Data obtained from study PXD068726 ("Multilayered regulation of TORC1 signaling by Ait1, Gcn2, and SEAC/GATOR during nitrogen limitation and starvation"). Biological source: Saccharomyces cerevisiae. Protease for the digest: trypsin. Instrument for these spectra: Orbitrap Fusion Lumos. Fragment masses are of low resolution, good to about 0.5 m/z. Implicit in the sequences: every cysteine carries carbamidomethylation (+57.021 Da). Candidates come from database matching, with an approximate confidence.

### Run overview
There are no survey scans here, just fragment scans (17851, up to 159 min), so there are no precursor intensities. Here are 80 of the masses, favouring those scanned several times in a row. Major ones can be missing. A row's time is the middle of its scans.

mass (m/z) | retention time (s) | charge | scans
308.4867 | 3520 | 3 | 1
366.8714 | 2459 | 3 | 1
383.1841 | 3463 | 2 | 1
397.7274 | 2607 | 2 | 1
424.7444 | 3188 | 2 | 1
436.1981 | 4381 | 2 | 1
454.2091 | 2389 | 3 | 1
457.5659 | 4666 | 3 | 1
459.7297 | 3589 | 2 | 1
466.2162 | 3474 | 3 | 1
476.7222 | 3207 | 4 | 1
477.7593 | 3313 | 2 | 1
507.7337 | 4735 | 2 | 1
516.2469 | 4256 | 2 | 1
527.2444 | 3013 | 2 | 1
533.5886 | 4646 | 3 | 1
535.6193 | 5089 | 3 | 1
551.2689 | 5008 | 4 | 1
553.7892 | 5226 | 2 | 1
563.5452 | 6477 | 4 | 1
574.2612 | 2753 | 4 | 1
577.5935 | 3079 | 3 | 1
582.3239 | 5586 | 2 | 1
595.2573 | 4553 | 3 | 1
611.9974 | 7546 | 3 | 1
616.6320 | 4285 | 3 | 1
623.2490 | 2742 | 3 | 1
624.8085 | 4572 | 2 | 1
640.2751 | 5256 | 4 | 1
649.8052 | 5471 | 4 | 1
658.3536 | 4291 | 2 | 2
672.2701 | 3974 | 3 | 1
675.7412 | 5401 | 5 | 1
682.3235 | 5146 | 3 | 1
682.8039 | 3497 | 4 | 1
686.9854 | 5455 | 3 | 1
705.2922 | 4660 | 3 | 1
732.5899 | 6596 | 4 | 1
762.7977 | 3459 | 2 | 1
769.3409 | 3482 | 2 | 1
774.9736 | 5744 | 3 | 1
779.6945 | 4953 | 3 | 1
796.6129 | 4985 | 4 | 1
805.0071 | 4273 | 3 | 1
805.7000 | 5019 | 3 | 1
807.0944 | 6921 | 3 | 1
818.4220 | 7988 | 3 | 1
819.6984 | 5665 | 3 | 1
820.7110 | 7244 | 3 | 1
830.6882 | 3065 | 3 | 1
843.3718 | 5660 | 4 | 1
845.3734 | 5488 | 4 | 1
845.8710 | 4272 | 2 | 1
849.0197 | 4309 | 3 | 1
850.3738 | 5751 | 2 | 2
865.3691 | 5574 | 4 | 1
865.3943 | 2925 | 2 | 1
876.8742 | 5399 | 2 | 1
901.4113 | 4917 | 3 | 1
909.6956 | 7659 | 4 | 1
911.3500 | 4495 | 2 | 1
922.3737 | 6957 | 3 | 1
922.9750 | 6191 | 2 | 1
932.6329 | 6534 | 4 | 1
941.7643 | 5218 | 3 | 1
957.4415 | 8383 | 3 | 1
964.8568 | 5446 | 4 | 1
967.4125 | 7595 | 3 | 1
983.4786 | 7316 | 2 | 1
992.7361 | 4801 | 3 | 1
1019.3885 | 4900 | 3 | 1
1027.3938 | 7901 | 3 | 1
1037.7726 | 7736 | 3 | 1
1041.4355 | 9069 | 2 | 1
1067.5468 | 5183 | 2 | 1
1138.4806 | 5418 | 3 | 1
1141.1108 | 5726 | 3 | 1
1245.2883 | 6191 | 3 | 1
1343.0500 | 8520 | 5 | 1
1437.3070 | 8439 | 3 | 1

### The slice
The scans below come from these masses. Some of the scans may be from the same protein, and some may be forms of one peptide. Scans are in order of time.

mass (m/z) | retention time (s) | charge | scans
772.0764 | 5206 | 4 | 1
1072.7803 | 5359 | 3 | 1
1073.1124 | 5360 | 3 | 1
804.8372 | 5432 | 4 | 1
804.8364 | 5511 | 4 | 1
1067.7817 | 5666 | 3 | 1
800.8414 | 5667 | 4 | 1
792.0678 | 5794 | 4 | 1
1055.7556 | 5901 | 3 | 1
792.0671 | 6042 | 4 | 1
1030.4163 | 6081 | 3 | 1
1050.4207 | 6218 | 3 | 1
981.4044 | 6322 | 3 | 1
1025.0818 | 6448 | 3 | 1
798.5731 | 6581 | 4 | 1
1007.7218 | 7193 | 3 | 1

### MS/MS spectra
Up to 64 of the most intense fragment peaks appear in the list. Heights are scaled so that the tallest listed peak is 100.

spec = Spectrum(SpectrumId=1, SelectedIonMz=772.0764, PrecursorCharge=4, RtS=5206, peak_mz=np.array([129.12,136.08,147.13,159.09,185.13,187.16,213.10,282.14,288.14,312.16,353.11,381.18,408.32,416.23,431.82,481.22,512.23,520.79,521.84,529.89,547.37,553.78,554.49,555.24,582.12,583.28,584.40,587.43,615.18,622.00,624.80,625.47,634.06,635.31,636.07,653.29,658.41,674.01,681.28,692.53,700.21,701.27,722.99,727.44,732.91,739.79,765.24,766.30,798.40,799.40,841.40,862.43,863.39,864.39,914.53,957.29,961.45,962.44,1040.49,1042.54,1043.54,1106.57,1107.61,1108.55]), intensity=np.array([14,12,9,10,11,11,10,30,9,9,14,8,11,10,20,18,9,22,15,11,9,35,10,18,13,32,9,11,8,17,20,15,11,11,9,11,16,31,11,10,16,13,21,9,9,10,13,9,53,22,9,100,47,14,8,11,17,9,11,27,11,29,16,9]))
Peak annotations: 147.13 y1, 416.23 y3, 862.43 y7, 431.82 y7++, 1106.57 y9, 553.78 y9++, 635.31 y10++, 765.24 y13++, 129.12 y1-H2O, 185.13 b2-H2O, 681.28 b6-H2O, 957.29 b8-H2O, 136.08 imm. Y, 863.39 y7 isotope, 1107.61 y9 isotope
Ranking:
- SDEEHTFETADAGS(ph)SATYPM(ox)QCSALRK: 35%
- S(ph)DEEHTFETADAGSSATYPM(ox)QCSALRK: 20%
- SDEEHTFETADAGSS(ph)ATYPM(ox)QCSALRK: 20%
- SDEEHTFETADAGSSAT(ph)YPM(ox)QCSALRK: 10%
The peaks do not settle the modification site.

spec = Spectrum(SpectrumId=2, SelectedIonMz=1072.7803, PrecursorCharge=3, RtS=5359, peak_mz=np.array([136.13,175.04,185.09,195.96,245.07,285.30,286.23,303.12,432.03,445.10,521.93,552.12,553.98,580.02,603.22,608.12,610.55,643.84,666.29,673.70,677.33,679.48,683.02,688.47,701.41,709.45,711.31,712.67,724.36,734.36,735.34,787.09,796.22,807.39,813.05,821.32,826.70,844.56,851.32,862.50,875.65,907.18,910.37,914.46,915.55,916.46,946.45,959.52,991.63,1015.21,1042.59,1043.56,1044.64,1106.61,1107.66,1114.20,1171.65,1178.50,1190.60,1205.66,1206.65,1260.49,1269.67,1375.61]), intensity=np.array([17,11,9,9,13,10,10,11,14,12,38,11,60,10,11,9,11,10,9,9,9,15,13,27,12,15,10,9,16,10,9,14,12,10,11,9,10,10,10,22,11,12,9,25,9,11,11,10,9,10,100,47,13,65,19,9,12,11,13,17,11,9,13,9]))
Peak annotations: 303.12 y2, 734.36 y6, 862.50 y7, 432.03 y7++, 1106.61 y9, 553.98 y9++, 1269.67 y10, 910.37 b7, 285.30 y2-H2O, 445.10 b4-H3PO4, 711.31 b6-H3PO4, 959.52 b8-H3PO4, 1260.49 b11-H3PO4, 1375.61 b12-H3PO4, 688.47 b12-H3PO4++, 844.56 y7-H2O or b15++, 136.13 imm. Y, 1107.66 y9 isotope
Ranking:
- MS(ph)DEEHTFETADAGSSATYPM(ox)QCSALRK: 60%
- MSDEEHT(ph)FETADAGSSATYPM(ox)QCSALRK: 20%
The peaks do not settle the modification site.

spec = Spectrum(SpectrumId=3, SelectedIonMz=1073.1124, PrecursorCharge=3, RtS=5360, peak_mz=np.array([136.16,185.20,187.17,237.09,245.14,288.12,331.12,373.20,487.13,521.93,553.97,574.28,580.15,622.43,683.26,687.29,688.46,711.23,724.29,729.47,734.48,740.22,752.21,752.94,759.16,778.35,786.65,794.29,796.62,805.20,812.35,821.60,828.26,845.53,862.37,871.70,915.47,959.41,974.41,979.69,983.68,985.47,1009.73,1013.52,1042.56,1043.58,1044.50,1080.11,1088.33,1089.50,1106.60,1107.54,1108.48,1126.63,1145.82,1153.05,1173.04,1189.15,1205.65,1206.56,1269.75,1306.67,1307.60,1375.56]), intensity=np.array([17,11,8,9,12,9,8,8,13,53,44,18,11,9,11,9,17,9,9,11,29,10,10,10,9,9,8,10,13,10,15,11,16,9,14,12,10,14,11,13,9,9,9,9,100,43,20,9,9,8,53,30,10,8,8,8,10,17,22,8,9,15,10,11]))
Peak annotations: 487.13 y4, 574.28 y5, 734.48 y6, 862.37 y7, 1009.73 y8, 1106.60 y9, 553.97 y9++, 1269.75 y10, 974.41 b18++, 711.23 b6-H2O, 812.35 b7-H3PO4, 959.41 b8-H3PO4, 1088.33 b9-H3PO4, 1375.56 b12-H3PO4, 688.46 b12-H3PO4++, 752.21 b14-H3PO4++, 136.16 imm. Y, 1089.50 b9-H3PO4 isotope, 1107.54 y9 isotope
Ranking:
- MSDEEHT(ph)FETADAGSSATYPM(ox)QCSALRK as its M+1 isotope: 45%
- MS(ph)DEEHTFETADAGSSATYPM(ox)QCSALRK as its M+1 isotope: 35%
- MSDEEHTFET(ph)ADAGSSATYPM(ox)QCSALRK as its M+1 isotope: 5%
- MSDEEHTFETADAGSS(ph)ATYPM(ox)QCSALRK as its M+1 isotope: 5%
The peaks do not settle the modification site.

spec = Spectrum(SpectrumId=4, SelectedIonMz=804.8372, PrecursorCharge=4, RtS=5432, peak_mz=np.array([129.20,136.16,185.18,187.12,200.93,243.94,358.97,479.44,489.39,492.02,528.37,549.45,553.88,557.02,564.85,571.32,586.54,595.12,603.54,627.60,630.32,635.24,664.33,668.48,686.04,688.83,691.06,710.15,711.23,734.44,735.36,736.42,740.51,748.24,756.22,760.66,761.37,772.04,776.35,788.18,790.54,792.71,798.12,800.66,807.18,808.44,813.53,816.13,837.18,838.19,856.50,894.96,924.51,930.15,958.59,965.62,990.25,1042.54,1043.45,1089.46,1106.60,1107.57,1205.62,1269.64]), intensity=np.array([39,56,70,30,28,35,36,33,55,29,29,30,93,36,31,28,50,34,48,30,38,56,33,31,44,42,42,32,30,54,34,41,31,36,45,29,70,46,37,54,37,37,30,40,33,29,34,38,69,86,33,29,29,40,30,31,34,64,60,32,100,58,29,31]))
Peak annotations: 734.44 y6, 1106.60 y9, 1269.64 y10, 808.44 y14++, 837.18 y15++, 930.15 y17++, 965.62 y18++, 129.20 y1-H2O, 200.93 b2-H3PO4, 800.66 precursor-H2O++++, 136.16 imm. Y, 1107.57 y9 isotope
Ranking:
- MS(ph)DEEHTFETADAGSSATYPM(ox)QCSALRK: 65%
- MSDEEHT(ph)FETADAGSSATYPM(ox)QCSALRK: 15%
- MSDEEHTFET(ph)ADAGSSATYPM(ox)QCSALRK: 10%
The peaks do not settle the modification site.

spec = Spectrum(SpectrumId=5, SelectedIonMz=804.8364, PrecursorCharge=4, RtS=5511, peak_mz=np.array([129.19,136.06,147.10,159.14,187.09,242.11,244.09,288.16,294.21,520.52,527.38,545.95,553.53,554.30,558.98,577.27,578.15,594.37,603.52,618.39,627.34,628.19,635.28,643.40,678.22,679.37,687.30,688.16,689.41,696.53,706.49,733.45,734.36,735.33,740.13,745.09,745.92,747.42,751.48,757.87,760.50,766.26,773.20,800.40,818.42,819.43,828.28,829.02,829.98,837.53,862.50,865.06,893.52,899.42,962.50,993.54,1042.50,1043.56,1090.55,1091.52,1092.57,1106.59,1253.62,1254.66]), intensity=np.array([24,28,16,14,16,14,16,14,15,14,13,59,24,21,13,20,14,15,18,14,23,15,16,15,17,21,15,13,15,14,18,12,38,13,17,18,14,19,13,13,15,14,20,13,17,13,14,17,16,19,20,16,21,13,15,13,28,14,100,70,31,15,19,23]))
Peak annotations: 147.10 y1, 734.36 y6, 862.50 y7, 993.54 y8, 1090.55 y9, 545.95 y9++, 1253.62 y10, 627.34 y10++, 829.02 y15++, 558.98 b4, 129.19 y1-H2O, 828.28 b7-H3PO4, 603.52 b10-H3PO4++, 696.53 b12-H3PO4++, 760.50 b14-H3PO4++, 136.06 imm. Y, 735.33 y6 isotope, 1091.52 y9 isotope
Ranking:
- M(ox)S(ph)DEEHTFETADAGSSATYPMQCSALRK: 65%
- M(ox)SDEEHTFET(ph)ADAGSSATYPMQCSALRK: 20%
- M(ox)SDEEHT(ph)FETADAGSSATYPMQCSALRK: 10%
The peaks do not settle the modification site.

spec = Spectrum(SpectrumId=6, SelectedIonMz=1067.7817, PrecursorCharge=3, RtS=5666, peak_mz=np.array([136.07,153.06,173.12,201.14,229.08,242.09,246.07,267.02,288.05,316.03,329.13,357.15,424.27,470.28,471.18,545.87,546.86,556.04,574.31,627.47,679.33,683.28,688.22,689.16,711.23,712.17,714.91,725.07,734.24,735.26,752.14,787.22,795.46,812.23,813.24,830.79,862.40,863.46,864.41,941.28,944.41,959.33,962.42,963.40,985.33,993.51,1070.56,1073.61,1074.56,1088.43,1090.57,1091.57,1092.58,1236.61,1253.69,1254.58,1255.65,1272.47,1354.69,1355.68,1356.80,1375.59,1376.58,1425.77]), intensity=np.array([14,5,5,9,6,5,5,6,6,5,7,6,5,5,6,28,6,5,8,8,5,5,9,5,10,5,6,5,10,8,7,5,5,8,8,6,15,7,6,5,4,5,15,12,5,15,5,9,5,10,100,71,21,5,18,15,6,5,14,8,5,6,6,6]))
Peak annotations: 574.31 y5, 734.24 y6, 862.40 y7, 993.51 y8, 1090.57 y9, 545.87 y9++, 1253.69 y10, 627.47 y10++, 1354.69 y11, 1425.77 y12, 470.28 y4-NH3, 1073.61 y9-NH3, 962.42 y26-H3PO4+++, 201.14 b2-H2O, 316.03 b3-H2O, 711.23 b6-H2O, 812.23 b7-H2O, 959.33 b8-H2O, 1088.43 b9-H2O, 1375.59 b12-H3PO4, 688.22 b12-H3PO4++, 136.07 imm. Y, 712.17 b6-H2O isotope, 863.46 y7 isotope, 1074.56 y9-NH3 isotope, 1091.57 y9 isotope, 1254.58 y10 isotope, 1355.68 y11 isotope, 1376.58 b12-H3PO4 isotope
Ranking:
- MSDEEHTFET(ph)ADAGSSATYPMQCSALRK as its M+1 isotope: 35%
- MS(ph)DEEHTFETADAGSSATYPMQCSALRK as its M+1 isotope: 30%
- MSDEEHT(ph)FETADAGSSATYPMQCSALRK as its M+1 isotope: 25%
The peaks do not settle the modification site.

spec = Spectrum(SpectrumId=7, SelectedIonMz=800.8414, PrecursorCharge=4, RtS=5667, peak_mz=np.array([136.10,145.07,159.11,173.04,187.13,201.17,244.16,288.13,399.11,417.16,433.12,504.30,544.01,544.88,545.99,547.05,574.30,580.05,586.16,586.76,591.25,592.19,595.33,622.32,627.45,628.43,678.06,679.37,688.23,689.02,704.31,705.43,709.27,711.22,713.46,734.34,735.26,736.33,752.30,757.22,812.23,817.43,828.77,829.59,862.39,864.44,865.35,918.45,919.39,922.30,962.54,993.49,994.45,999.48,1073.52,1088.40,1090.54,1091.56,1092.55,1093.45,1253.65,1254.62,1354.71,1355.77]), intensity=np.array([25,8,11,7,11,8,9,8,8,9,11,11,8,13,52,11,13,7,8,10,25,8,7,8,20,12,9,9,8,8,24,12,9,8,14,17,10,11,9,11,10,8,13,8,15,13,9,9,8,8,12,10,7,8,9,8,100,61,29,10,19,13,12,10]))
Peak annotations: 244.16 y4++, 574.30 y5, 734.34 y6, 862.39 y7, 993.49 y8, 1090.54 y9, 545.99 y9++, 1253.65 y10, 627.45 y10++, 1354.71 y11, 678.06 y11++, 713.46 y12++, 828.77 y15++, 864.44 y16++, 922.30 y17++, 1073.52 y9-NH3, 711.22 b6-H3PO4, 812.23 b7-H3PO4, 1088.40 b9-H3PO4, 544.88 b9-H3PO4++, 595.33 b10-H3PO4++, 688.23 b12-H3PO4++, 752.30 b14-H3PO4++, 136.10 imm. Y, 735.26 y6 isotope, 994.45 y8 isotope, 1091.56 y9 isotope, 1254.62 y10 isotope, 1355.77 y11 isotope
Ranking:
- MS(ph)DEEHTFETADAGSSATYPMQCSALRK: 50%
- MSDEEHT(ph)FETADAGSSATYPMQCSALRK: 35%
- MSDEEHTFET(ph)ADAGSSATYPMQCSALRK: 15%
The peaks do not settle the modification site.

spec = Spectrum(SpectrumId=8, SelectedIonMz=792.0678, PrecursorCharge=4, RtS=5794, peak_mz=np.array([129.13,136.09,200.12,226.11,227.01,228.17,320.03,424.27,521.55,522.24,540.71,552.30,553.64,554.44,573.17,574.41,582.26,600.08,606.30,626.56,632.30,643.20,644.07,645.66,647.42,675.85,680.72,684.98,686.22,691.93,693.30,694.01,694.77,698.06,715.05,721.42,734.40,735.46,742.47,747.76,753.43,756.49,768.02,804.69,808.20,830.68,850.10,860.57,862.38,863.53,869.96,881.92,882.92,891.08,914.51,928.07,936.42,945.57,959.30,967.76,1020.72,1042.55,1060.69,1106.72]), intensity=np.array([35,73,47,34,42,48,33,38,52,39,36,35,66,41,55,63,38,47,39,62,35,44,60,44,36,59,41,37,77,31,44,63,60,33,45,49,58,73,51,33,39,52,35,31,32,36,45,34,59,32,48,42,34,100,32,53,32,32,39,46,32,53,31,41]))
Peak annotations: 574.41 y5, 734.40 y6, 862.38 y7, 1106.72 y9, 129.13 y1-H2O, 768.02 precursor-H3PO4++++, 136.09 imm. Y, 863.53 y7 isotope
Ranking:
- S(ph)DEEHTFETADAGSS(ph)ATYPM(ox)QCSALRK: 20%
- S(ph)DEEHTFETADAGS(ph)SATYPM(ox)QCSALRK: 15%
- S(ph)DEEHT(ph)FETADAGSSATYPM(ox)QCSALRK: 10%
- SDEEHT(ph)FETADAGSS(ph)ATYPM(ox)QCSALRK: 10%
The peaks do not settle the modification site.

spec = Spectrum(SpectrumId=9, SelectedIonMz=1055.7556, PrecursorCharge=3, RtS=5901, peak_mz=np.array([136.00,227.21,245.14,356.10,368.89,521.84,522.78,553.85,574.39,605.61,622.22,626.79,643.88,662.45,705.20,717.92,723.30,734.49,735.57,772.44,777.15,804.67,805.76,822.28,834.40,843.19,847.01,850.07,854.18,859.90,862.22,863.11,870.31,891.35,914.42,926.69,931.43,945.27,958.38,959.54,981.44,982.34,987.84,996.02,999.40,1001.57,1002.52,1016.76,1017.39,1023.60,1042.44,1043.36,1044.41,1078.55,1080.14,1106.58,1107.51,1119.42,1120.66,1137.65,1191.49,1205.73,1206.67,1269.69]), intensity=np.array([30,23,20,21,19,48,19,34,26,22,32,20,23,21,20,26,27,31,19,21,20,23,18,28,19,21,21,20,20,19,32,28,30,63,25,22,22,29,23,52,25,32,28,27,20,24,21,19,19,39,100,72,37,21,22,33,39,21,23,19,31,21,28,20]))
Peak annotations: 574.39 y5, 734.49 y6, 862.22 y7, 1106.58 y9, 553.85 y9++, 1269.69 y10, 1120.66 y20++, 981.44 b18-H3PO4++, 136.00 imm. Y, 735.57 y6 isotope
Ranking:
- S(ph)DEEHTFETADAGSSAT(ph)YPM(ox)QCSALRK: 20%
- S(ph)DEEHT(ph)FETADAGSSATYPM(ox)QCSALRK: 20%
- S(ph)DEEHTFETADAGSS(ph)ATYPM(ox)QCSALRK: 10%
- S(ph)DEEHTFET(ph)ADAGSSATYPM(ox)QCSALRK: 10%
The peaks do not settle the modification site.

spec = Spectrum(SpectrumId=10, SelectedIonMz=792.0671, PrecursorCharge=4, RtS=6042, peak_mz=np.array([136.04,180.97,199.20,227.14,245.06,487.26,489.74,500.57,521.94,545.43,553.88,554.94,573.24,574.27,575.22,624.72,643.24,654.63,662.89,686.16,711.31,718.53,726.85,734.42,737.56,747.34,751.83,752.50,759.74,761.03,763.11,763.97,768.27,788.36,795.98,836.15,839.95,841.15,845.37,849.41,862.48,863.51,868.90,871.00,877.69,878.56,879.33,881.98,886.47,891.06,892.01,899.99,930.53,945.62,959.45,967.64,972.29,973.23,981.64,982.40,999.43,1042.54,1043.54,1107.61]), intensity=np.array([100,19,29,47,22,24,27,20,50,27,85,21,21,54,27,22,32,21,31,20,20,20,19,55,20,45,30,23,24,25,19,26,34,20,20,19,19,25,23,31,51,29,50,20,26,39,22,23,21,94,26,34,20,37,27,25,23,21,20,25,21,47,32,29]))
Peak annotations: 487.26 y4, 574.27 y5, 734.42 y6, 862.48 y7, 553.88 y9++, 747.34 y20+++, 845.37 y7-NH3, 726.85 b13-H2O++, 849.41 b16-H3PO4++, 899.99 b17-H3PO4++, 981.64 b18-H3PO4++, 136.04 imm. Y, 575.22 y5 isotope, 863.51 y7 isotope
Ranking:
- S(ph)DEEHTFETADAGSS(ph)ATYPM(ox)QCSALRK: 20%
- S(ph)DEEHTFETADAGS(ph)SATYPM(ox)QCSALRK: 20%
- SDEEHT(ph)FETADAGS(ph)SATYPM(ox)QCSALRK: 5%
- S(ph)DEEHT(ph)FETADAGSSATYPM(ox)QCSALRK: 5%
The peaks do not settle the modification site.

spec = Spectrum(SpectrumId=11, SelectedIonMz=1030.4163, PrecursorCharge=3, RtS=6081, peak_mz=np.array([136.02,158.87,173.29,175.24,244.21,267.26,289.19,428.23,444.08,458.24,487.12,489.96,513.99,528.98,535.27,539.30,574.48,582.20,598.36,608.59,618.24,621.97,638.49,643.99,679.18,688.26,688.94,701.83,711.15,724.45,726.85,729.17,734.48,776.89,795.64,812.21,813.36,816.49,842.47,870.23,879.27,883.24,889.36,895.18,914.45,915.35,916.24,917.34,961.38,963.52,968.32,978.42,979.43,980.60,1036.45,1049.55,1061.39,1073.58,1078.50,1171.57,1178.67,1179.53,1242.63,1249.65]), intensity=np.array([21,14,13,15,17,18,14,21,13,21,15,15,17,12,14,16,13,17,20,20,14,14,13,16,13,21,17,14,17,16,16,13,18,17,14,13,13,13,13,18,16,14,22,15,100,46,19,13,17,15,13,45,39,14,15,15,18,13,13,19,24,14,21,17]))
Peak annotations: 175.24 y1, 734.48 y6, 978.42 y8, 489.96 y8++, 1242.63 y10, 621.97 y10++, 428.23 y4-H2O, 961.38 y8-NH3, 688.26 b12-H3PO4++, 136.02 imm. Y
Ranking:
- MS(ph)DEEHTFETADAGSSATYPM(ox)QCSALR as its M+1 isotope: 40%
- MSDEEHT(ph)FETADAGSSATYPM(ox)QCSALR as its M+1 isotope: 15%
- MSDEEHTFET(ph)ADAGSSATYPM(ox)QCSALR as its M+1 isotope: 15%
The peaks do not settle the modification site.

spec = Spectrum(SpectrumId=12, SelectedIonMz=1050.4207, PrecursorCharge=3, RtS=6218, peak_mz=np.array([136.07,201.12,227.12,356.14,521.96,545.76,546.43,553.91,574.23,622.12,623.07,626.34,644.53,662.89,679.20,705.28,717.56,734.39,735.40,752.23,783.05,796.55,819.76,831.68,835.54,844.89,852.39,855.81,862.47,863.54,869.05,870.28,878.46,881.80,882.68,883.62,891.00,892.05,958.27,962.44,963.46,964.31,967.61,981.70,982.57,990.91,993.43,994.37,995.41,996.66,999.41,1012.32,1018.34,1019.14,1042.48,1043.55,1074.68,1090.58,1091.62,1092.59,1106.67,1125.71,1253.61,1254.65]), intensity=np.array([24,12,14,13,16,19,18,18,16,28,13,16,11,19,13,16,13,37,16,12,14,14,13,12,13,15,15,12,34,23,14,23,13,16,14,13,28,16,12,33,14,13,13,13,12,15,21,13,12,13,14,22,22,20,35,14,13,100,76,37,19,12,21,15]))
Peak annotations: 734.39 y6, 862.47 y7, 993.43 y8, 1090.58 y9, 545.76 y9++, 1253.61 y10, 869.05 y15++, 136.07 imm. Y, 735.40 y6 isotope, 863.54 y7 isotope, 994.37 y8 isotope, 1091.62 y9 isotope, 1254.65 y10 isotope
Ranking:
- S(ph)DEEHTFETADAGSS(ph)ATYPMQCSALRK: 25%
- S(ph)DEEHTFETADAGSSAT(ph)YPMQCSALRK: 20%
- S(ph)DEEHTFETADAGS(ph)SATYPMQCSALRK: 20%
- SDEEHT(ph)FETADAGSS(ph)ATYPMQCSALRK: 5%
The peaks do not settle the modification site.

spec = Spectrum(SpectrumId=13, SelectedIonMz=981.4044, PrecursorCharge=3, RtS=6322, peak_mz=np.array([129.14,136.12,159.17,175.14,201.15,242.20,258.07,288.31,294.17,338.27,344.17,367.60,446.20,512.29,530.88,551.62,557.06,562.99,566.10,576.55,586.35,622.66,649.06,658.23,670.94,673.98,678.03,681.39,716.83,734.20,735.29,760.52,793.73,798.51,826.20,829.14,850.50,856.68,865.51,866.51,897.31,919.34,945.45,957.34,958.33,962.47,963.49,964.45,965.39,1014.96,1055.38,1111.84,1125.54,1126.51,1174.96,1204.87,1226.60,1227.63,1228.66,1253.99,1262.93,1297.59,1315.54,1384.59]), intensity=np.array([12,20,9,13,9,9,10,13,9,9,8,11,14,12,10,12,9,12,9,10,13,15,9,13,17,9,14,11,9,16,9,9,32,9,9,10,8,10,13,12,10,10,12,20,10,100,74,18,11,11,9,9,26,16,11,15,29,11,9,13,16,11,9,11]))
Peak annotations: 175.14 y1, 288.31 y2, 446.20 y4, 734.20 y6, 865.51 y7, 962.47 y8, 1125.54 y9, 1226.60 y10, 1297.59 y11, 1384.59 y12, 678.03 b5, 1055.38 b8, 945.45 y8-NH3, 681.39 b6-H3PO4, 957.34 b8-H3PO4, 622.66 b11-H3PO4++, 1315.54 b12-H3PO4, 658.23 b12-H3PO4++, 136.12 imm. Y, 735.29 y6 isotope, 958.33 b8-H3PO4 isotope, 963.49 y8 isotope, 1126.51 y9 isotope, 1227.63 y10 isotope
Ranking:
- S(ph)DEEHTFETADAGSSATYPMQCSALR as its M+1 isotope: 80%
- SDEEHT(ph)FETADAGSSATYPMQCSALR as its M+1 isotope: 15%
The peaks do not settle the modification site.

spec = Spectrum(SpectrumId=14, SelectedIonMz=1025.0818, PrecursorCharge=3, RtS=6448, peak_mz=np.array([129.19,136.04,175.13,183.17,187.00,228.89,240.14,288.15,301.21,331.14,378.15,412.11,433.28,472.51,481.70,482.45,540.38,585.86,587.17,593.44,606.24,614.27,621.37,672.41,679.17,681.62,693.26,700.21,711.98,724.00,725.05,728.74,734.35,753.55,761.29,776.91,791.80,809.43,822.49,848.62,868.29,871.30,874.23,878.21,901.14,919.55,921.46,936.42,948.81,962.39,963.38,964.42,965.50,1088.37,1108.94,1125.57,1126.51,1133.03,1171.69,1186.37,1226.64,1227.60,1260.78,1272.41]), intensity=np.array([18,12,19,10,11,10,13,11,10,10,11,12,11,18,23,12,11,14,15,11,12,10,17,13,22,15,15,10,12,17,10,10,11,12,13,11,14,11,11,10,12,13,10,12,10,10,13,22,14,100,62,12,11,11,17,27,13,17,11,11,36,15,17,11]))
Peak annotations: 175.13 y1, 606.24 y5, 734.35 y6, 433.28 y7++, 962.39 y8, 1125.57 y9, 1226.64 y10, 1186.37 b9, 1088.37 b9-H3PO4, 724.00 b13-H3PO4++, 136.04 imm. Y, 963.38 y8 isotope, 1126.51 y9 isotope, 1227.60 y10 isotope
Ranking:
- MS(ph)DEEHTFETADAGSSATYPMQCSALR as its M+1 isotope: 80%
- MSDEEHT(ph)FETADAGSSATYPMQCSALR as its M+1 isotope: 10%
The peaks do not settle the modification site.

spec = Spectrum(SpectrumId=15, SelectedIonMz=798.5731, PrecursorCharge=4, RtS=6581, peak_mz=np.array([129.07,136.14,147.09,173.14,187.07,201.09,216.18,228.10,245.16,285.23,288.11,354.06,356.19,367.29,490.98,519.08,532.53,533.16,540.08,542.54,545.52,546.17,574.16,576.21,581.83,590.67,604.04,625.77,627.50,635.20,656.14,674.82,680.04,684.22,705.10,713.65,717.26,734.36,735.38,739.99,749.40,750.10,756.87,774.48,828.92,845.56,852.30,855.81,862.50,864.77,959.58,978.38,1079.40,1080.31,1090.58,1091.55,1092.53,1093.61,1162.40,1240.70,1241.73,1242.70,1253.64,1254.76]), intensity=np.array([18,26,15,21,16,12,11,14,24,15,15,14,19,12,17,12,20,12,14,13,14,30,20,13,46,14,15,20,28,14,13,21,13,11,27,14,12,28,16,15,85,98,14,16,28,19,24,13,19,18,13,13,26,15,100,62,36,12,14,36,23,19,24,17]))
Peak annotations: 147.09 y1, 734.36 y6, 862.50 y7, 1090.58 y9, 546.17 y9++, 1253.64 y10, 627.50 y10++, 756.87 y13++, 828.92 y15++, 285.23 y2-H2O, 356.19 b3-H3PO4, 1079.40 b8-H3PO4, 590.67 b9-H3PO4++, 774.48 precursor-H3PO4++++, 136.14 imm. Y, 735.38 y6 isotope, 1080.31 b8-H3PO4 isotope, 1091.55 y9 isotope, 1254.76 y10 isotope
Ranking:
- (ac)-S(ph)DEEHT(ph)FETADAGSSATYPMQCSALRK: 70%
- (ac)-SDEEHT(ph)FET(ph)ADAGSSATYPMQCSALRK: 15%
- (ac)-S(ph)DEEHTFET(ph)ADAGSSATYPMQCSALRK: 10%
The peaks do not settle the modification site.

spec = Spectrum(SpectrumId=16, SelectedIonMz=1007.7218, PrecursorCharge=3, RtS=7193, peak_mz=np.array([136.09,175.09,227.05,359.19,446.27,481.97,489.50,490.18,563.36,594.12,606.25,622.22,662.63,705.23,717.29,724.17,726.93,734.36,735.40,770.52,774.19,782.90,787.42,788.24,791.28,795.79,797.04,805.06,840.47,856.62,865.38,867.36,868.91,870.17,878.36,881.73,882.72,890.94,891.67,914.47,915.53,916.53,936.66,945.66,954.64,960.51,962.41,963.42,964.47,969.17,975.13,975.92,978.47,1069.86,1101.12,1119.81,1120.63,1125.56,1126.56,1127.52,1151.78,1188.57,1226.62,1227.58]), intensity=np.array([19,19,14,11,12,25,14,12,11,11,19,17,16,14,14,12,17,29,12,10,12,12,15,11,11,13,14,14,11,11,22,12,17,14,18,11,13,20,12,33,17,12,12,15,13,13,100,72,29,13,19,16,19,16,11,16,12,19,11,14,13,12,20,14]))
Peak annotations: 175.09 y1, 359.19 y3, 446.27 y4, 606.25 y5, 734.36 y6, 865.38 y7, 962.41 y8, 1125.56 y9, 563.36 y9++, 1226.62 y10, 805.06 y14++, 840.47 y15++, 717.29 y6-NH3, 726.93 b13-H2O++, 770.52 b14-H3PO4++, 1069.86 b19-H2O++, 136.09 imm. Y, 735.40 y6 isotope, 963.42 y8 isotope, 1126.56 y9 isotope, 1227.58 y10 isotope
Ranking:
- S(ph)DEEHTFETADAGS(ph)SATYPMQCSALR: 25%
- S(ph)DEEHT(ph)FETADAGSSATYPMQCSALR: 15%
- S(ph)DEEHTFETADAGSS(ph)ATYPMQCSALR: 10%
- SDEEHT(ph)FETADAGS(ph)SATYPMQCSALR: 10%
The peaks do not settle the modification site.

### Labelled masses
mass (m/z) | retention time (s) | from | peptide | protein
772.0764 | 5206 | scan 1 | SDEEHTFETADAGS(ph)SATYPM(ox)QCSALRK (site uncertain) | HYP2
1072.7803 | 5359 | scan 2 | MS(ph)DEEHTFETADAGSSATYPM(ox)QCSALRK (uncertain) | HYP2, if the peptide is right
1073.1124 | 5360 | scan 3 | MSDEEHT(ph)FETADAGSSATYPM(ox)QCSALRK as its M+1 isotope (site uncertain) | HYP2
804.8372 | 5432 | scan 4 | MS(ph)DEEHTFETADAGSSATYPM(ox)QCSALRK (site uncertain) | HYP2
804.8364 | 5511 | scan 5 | M(ox)S(ph)DEEHTFETADAGSSATYPMQCSALRK (site uncertain) | HYP2
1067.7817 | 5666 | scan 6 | MSDEEHTFET(ph)ADAGSSATYPMQCSALRK as its M+1 isotope (site uncertain) | HYP2
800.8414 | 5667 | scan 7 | MS(ph)DEEHTFETADAGSSATYPMQCSALRK (site uncertain) | HYP2
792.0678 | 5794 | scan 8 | S(ph)DEEHTFETADAGSS(ph)ATYPM(ox)QCSALRK (only a guess) | HYP2, if the peptide is right
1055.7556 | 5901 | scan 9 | S(ph)DEEHTFETADAGSSAT(ph)YPM(ox)QCSALRK (only a guess) | HYP2, if the peptide is right
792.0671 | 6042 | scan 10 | S(ph)DEEHTFETADAGSS(ph)ATYPM(ox)QCSALRK (only a guess) | HYP2, if the peptide is right
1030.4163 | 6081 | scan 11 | MS(ph)DEEHTFETADAGSSATYPM(ox)QCSALR as its M+1 isotope (only a guess) | HYP2, if the peptide is right
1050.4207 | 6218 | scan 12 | S(ph)DEEHTFETADAGSS(ph)ATYPMQCSALRK (only a guess) | HYP2, if the peptide is right
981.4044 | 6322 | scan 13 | S(ph)DEEHTFETADAGSSATYPMQCSALR as its M+1 isotope (site uncertain) | HYP2
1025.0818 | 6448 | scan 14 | MS(ph)DEEHTFETADAGSSATYPMQCSALR as its M+1 isotope (site uncertain) | HYP2
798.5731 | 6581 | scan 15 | (ac)-S(ph)DEEHT(ph)FETADAGSSATYPMQCSALRK (site uncertain) | HYP2
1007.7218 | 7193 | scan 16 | S(ph)DEEHTFETADAGS(ph)SATYPMQCSALR (only a guess) | HYP2, if the peptide is right

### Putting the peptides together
- Scans 1, 3, 4, 5, 6, 7, 13, 14 and 15: 4 peptides of Eukaryotic translation initiation factor 5A-1 (HYP2, P23301). These scans cover residues 1-28 of its 157 residues. Scans 2, 8, 9, 10, 11, 12 and 16 may belong here too.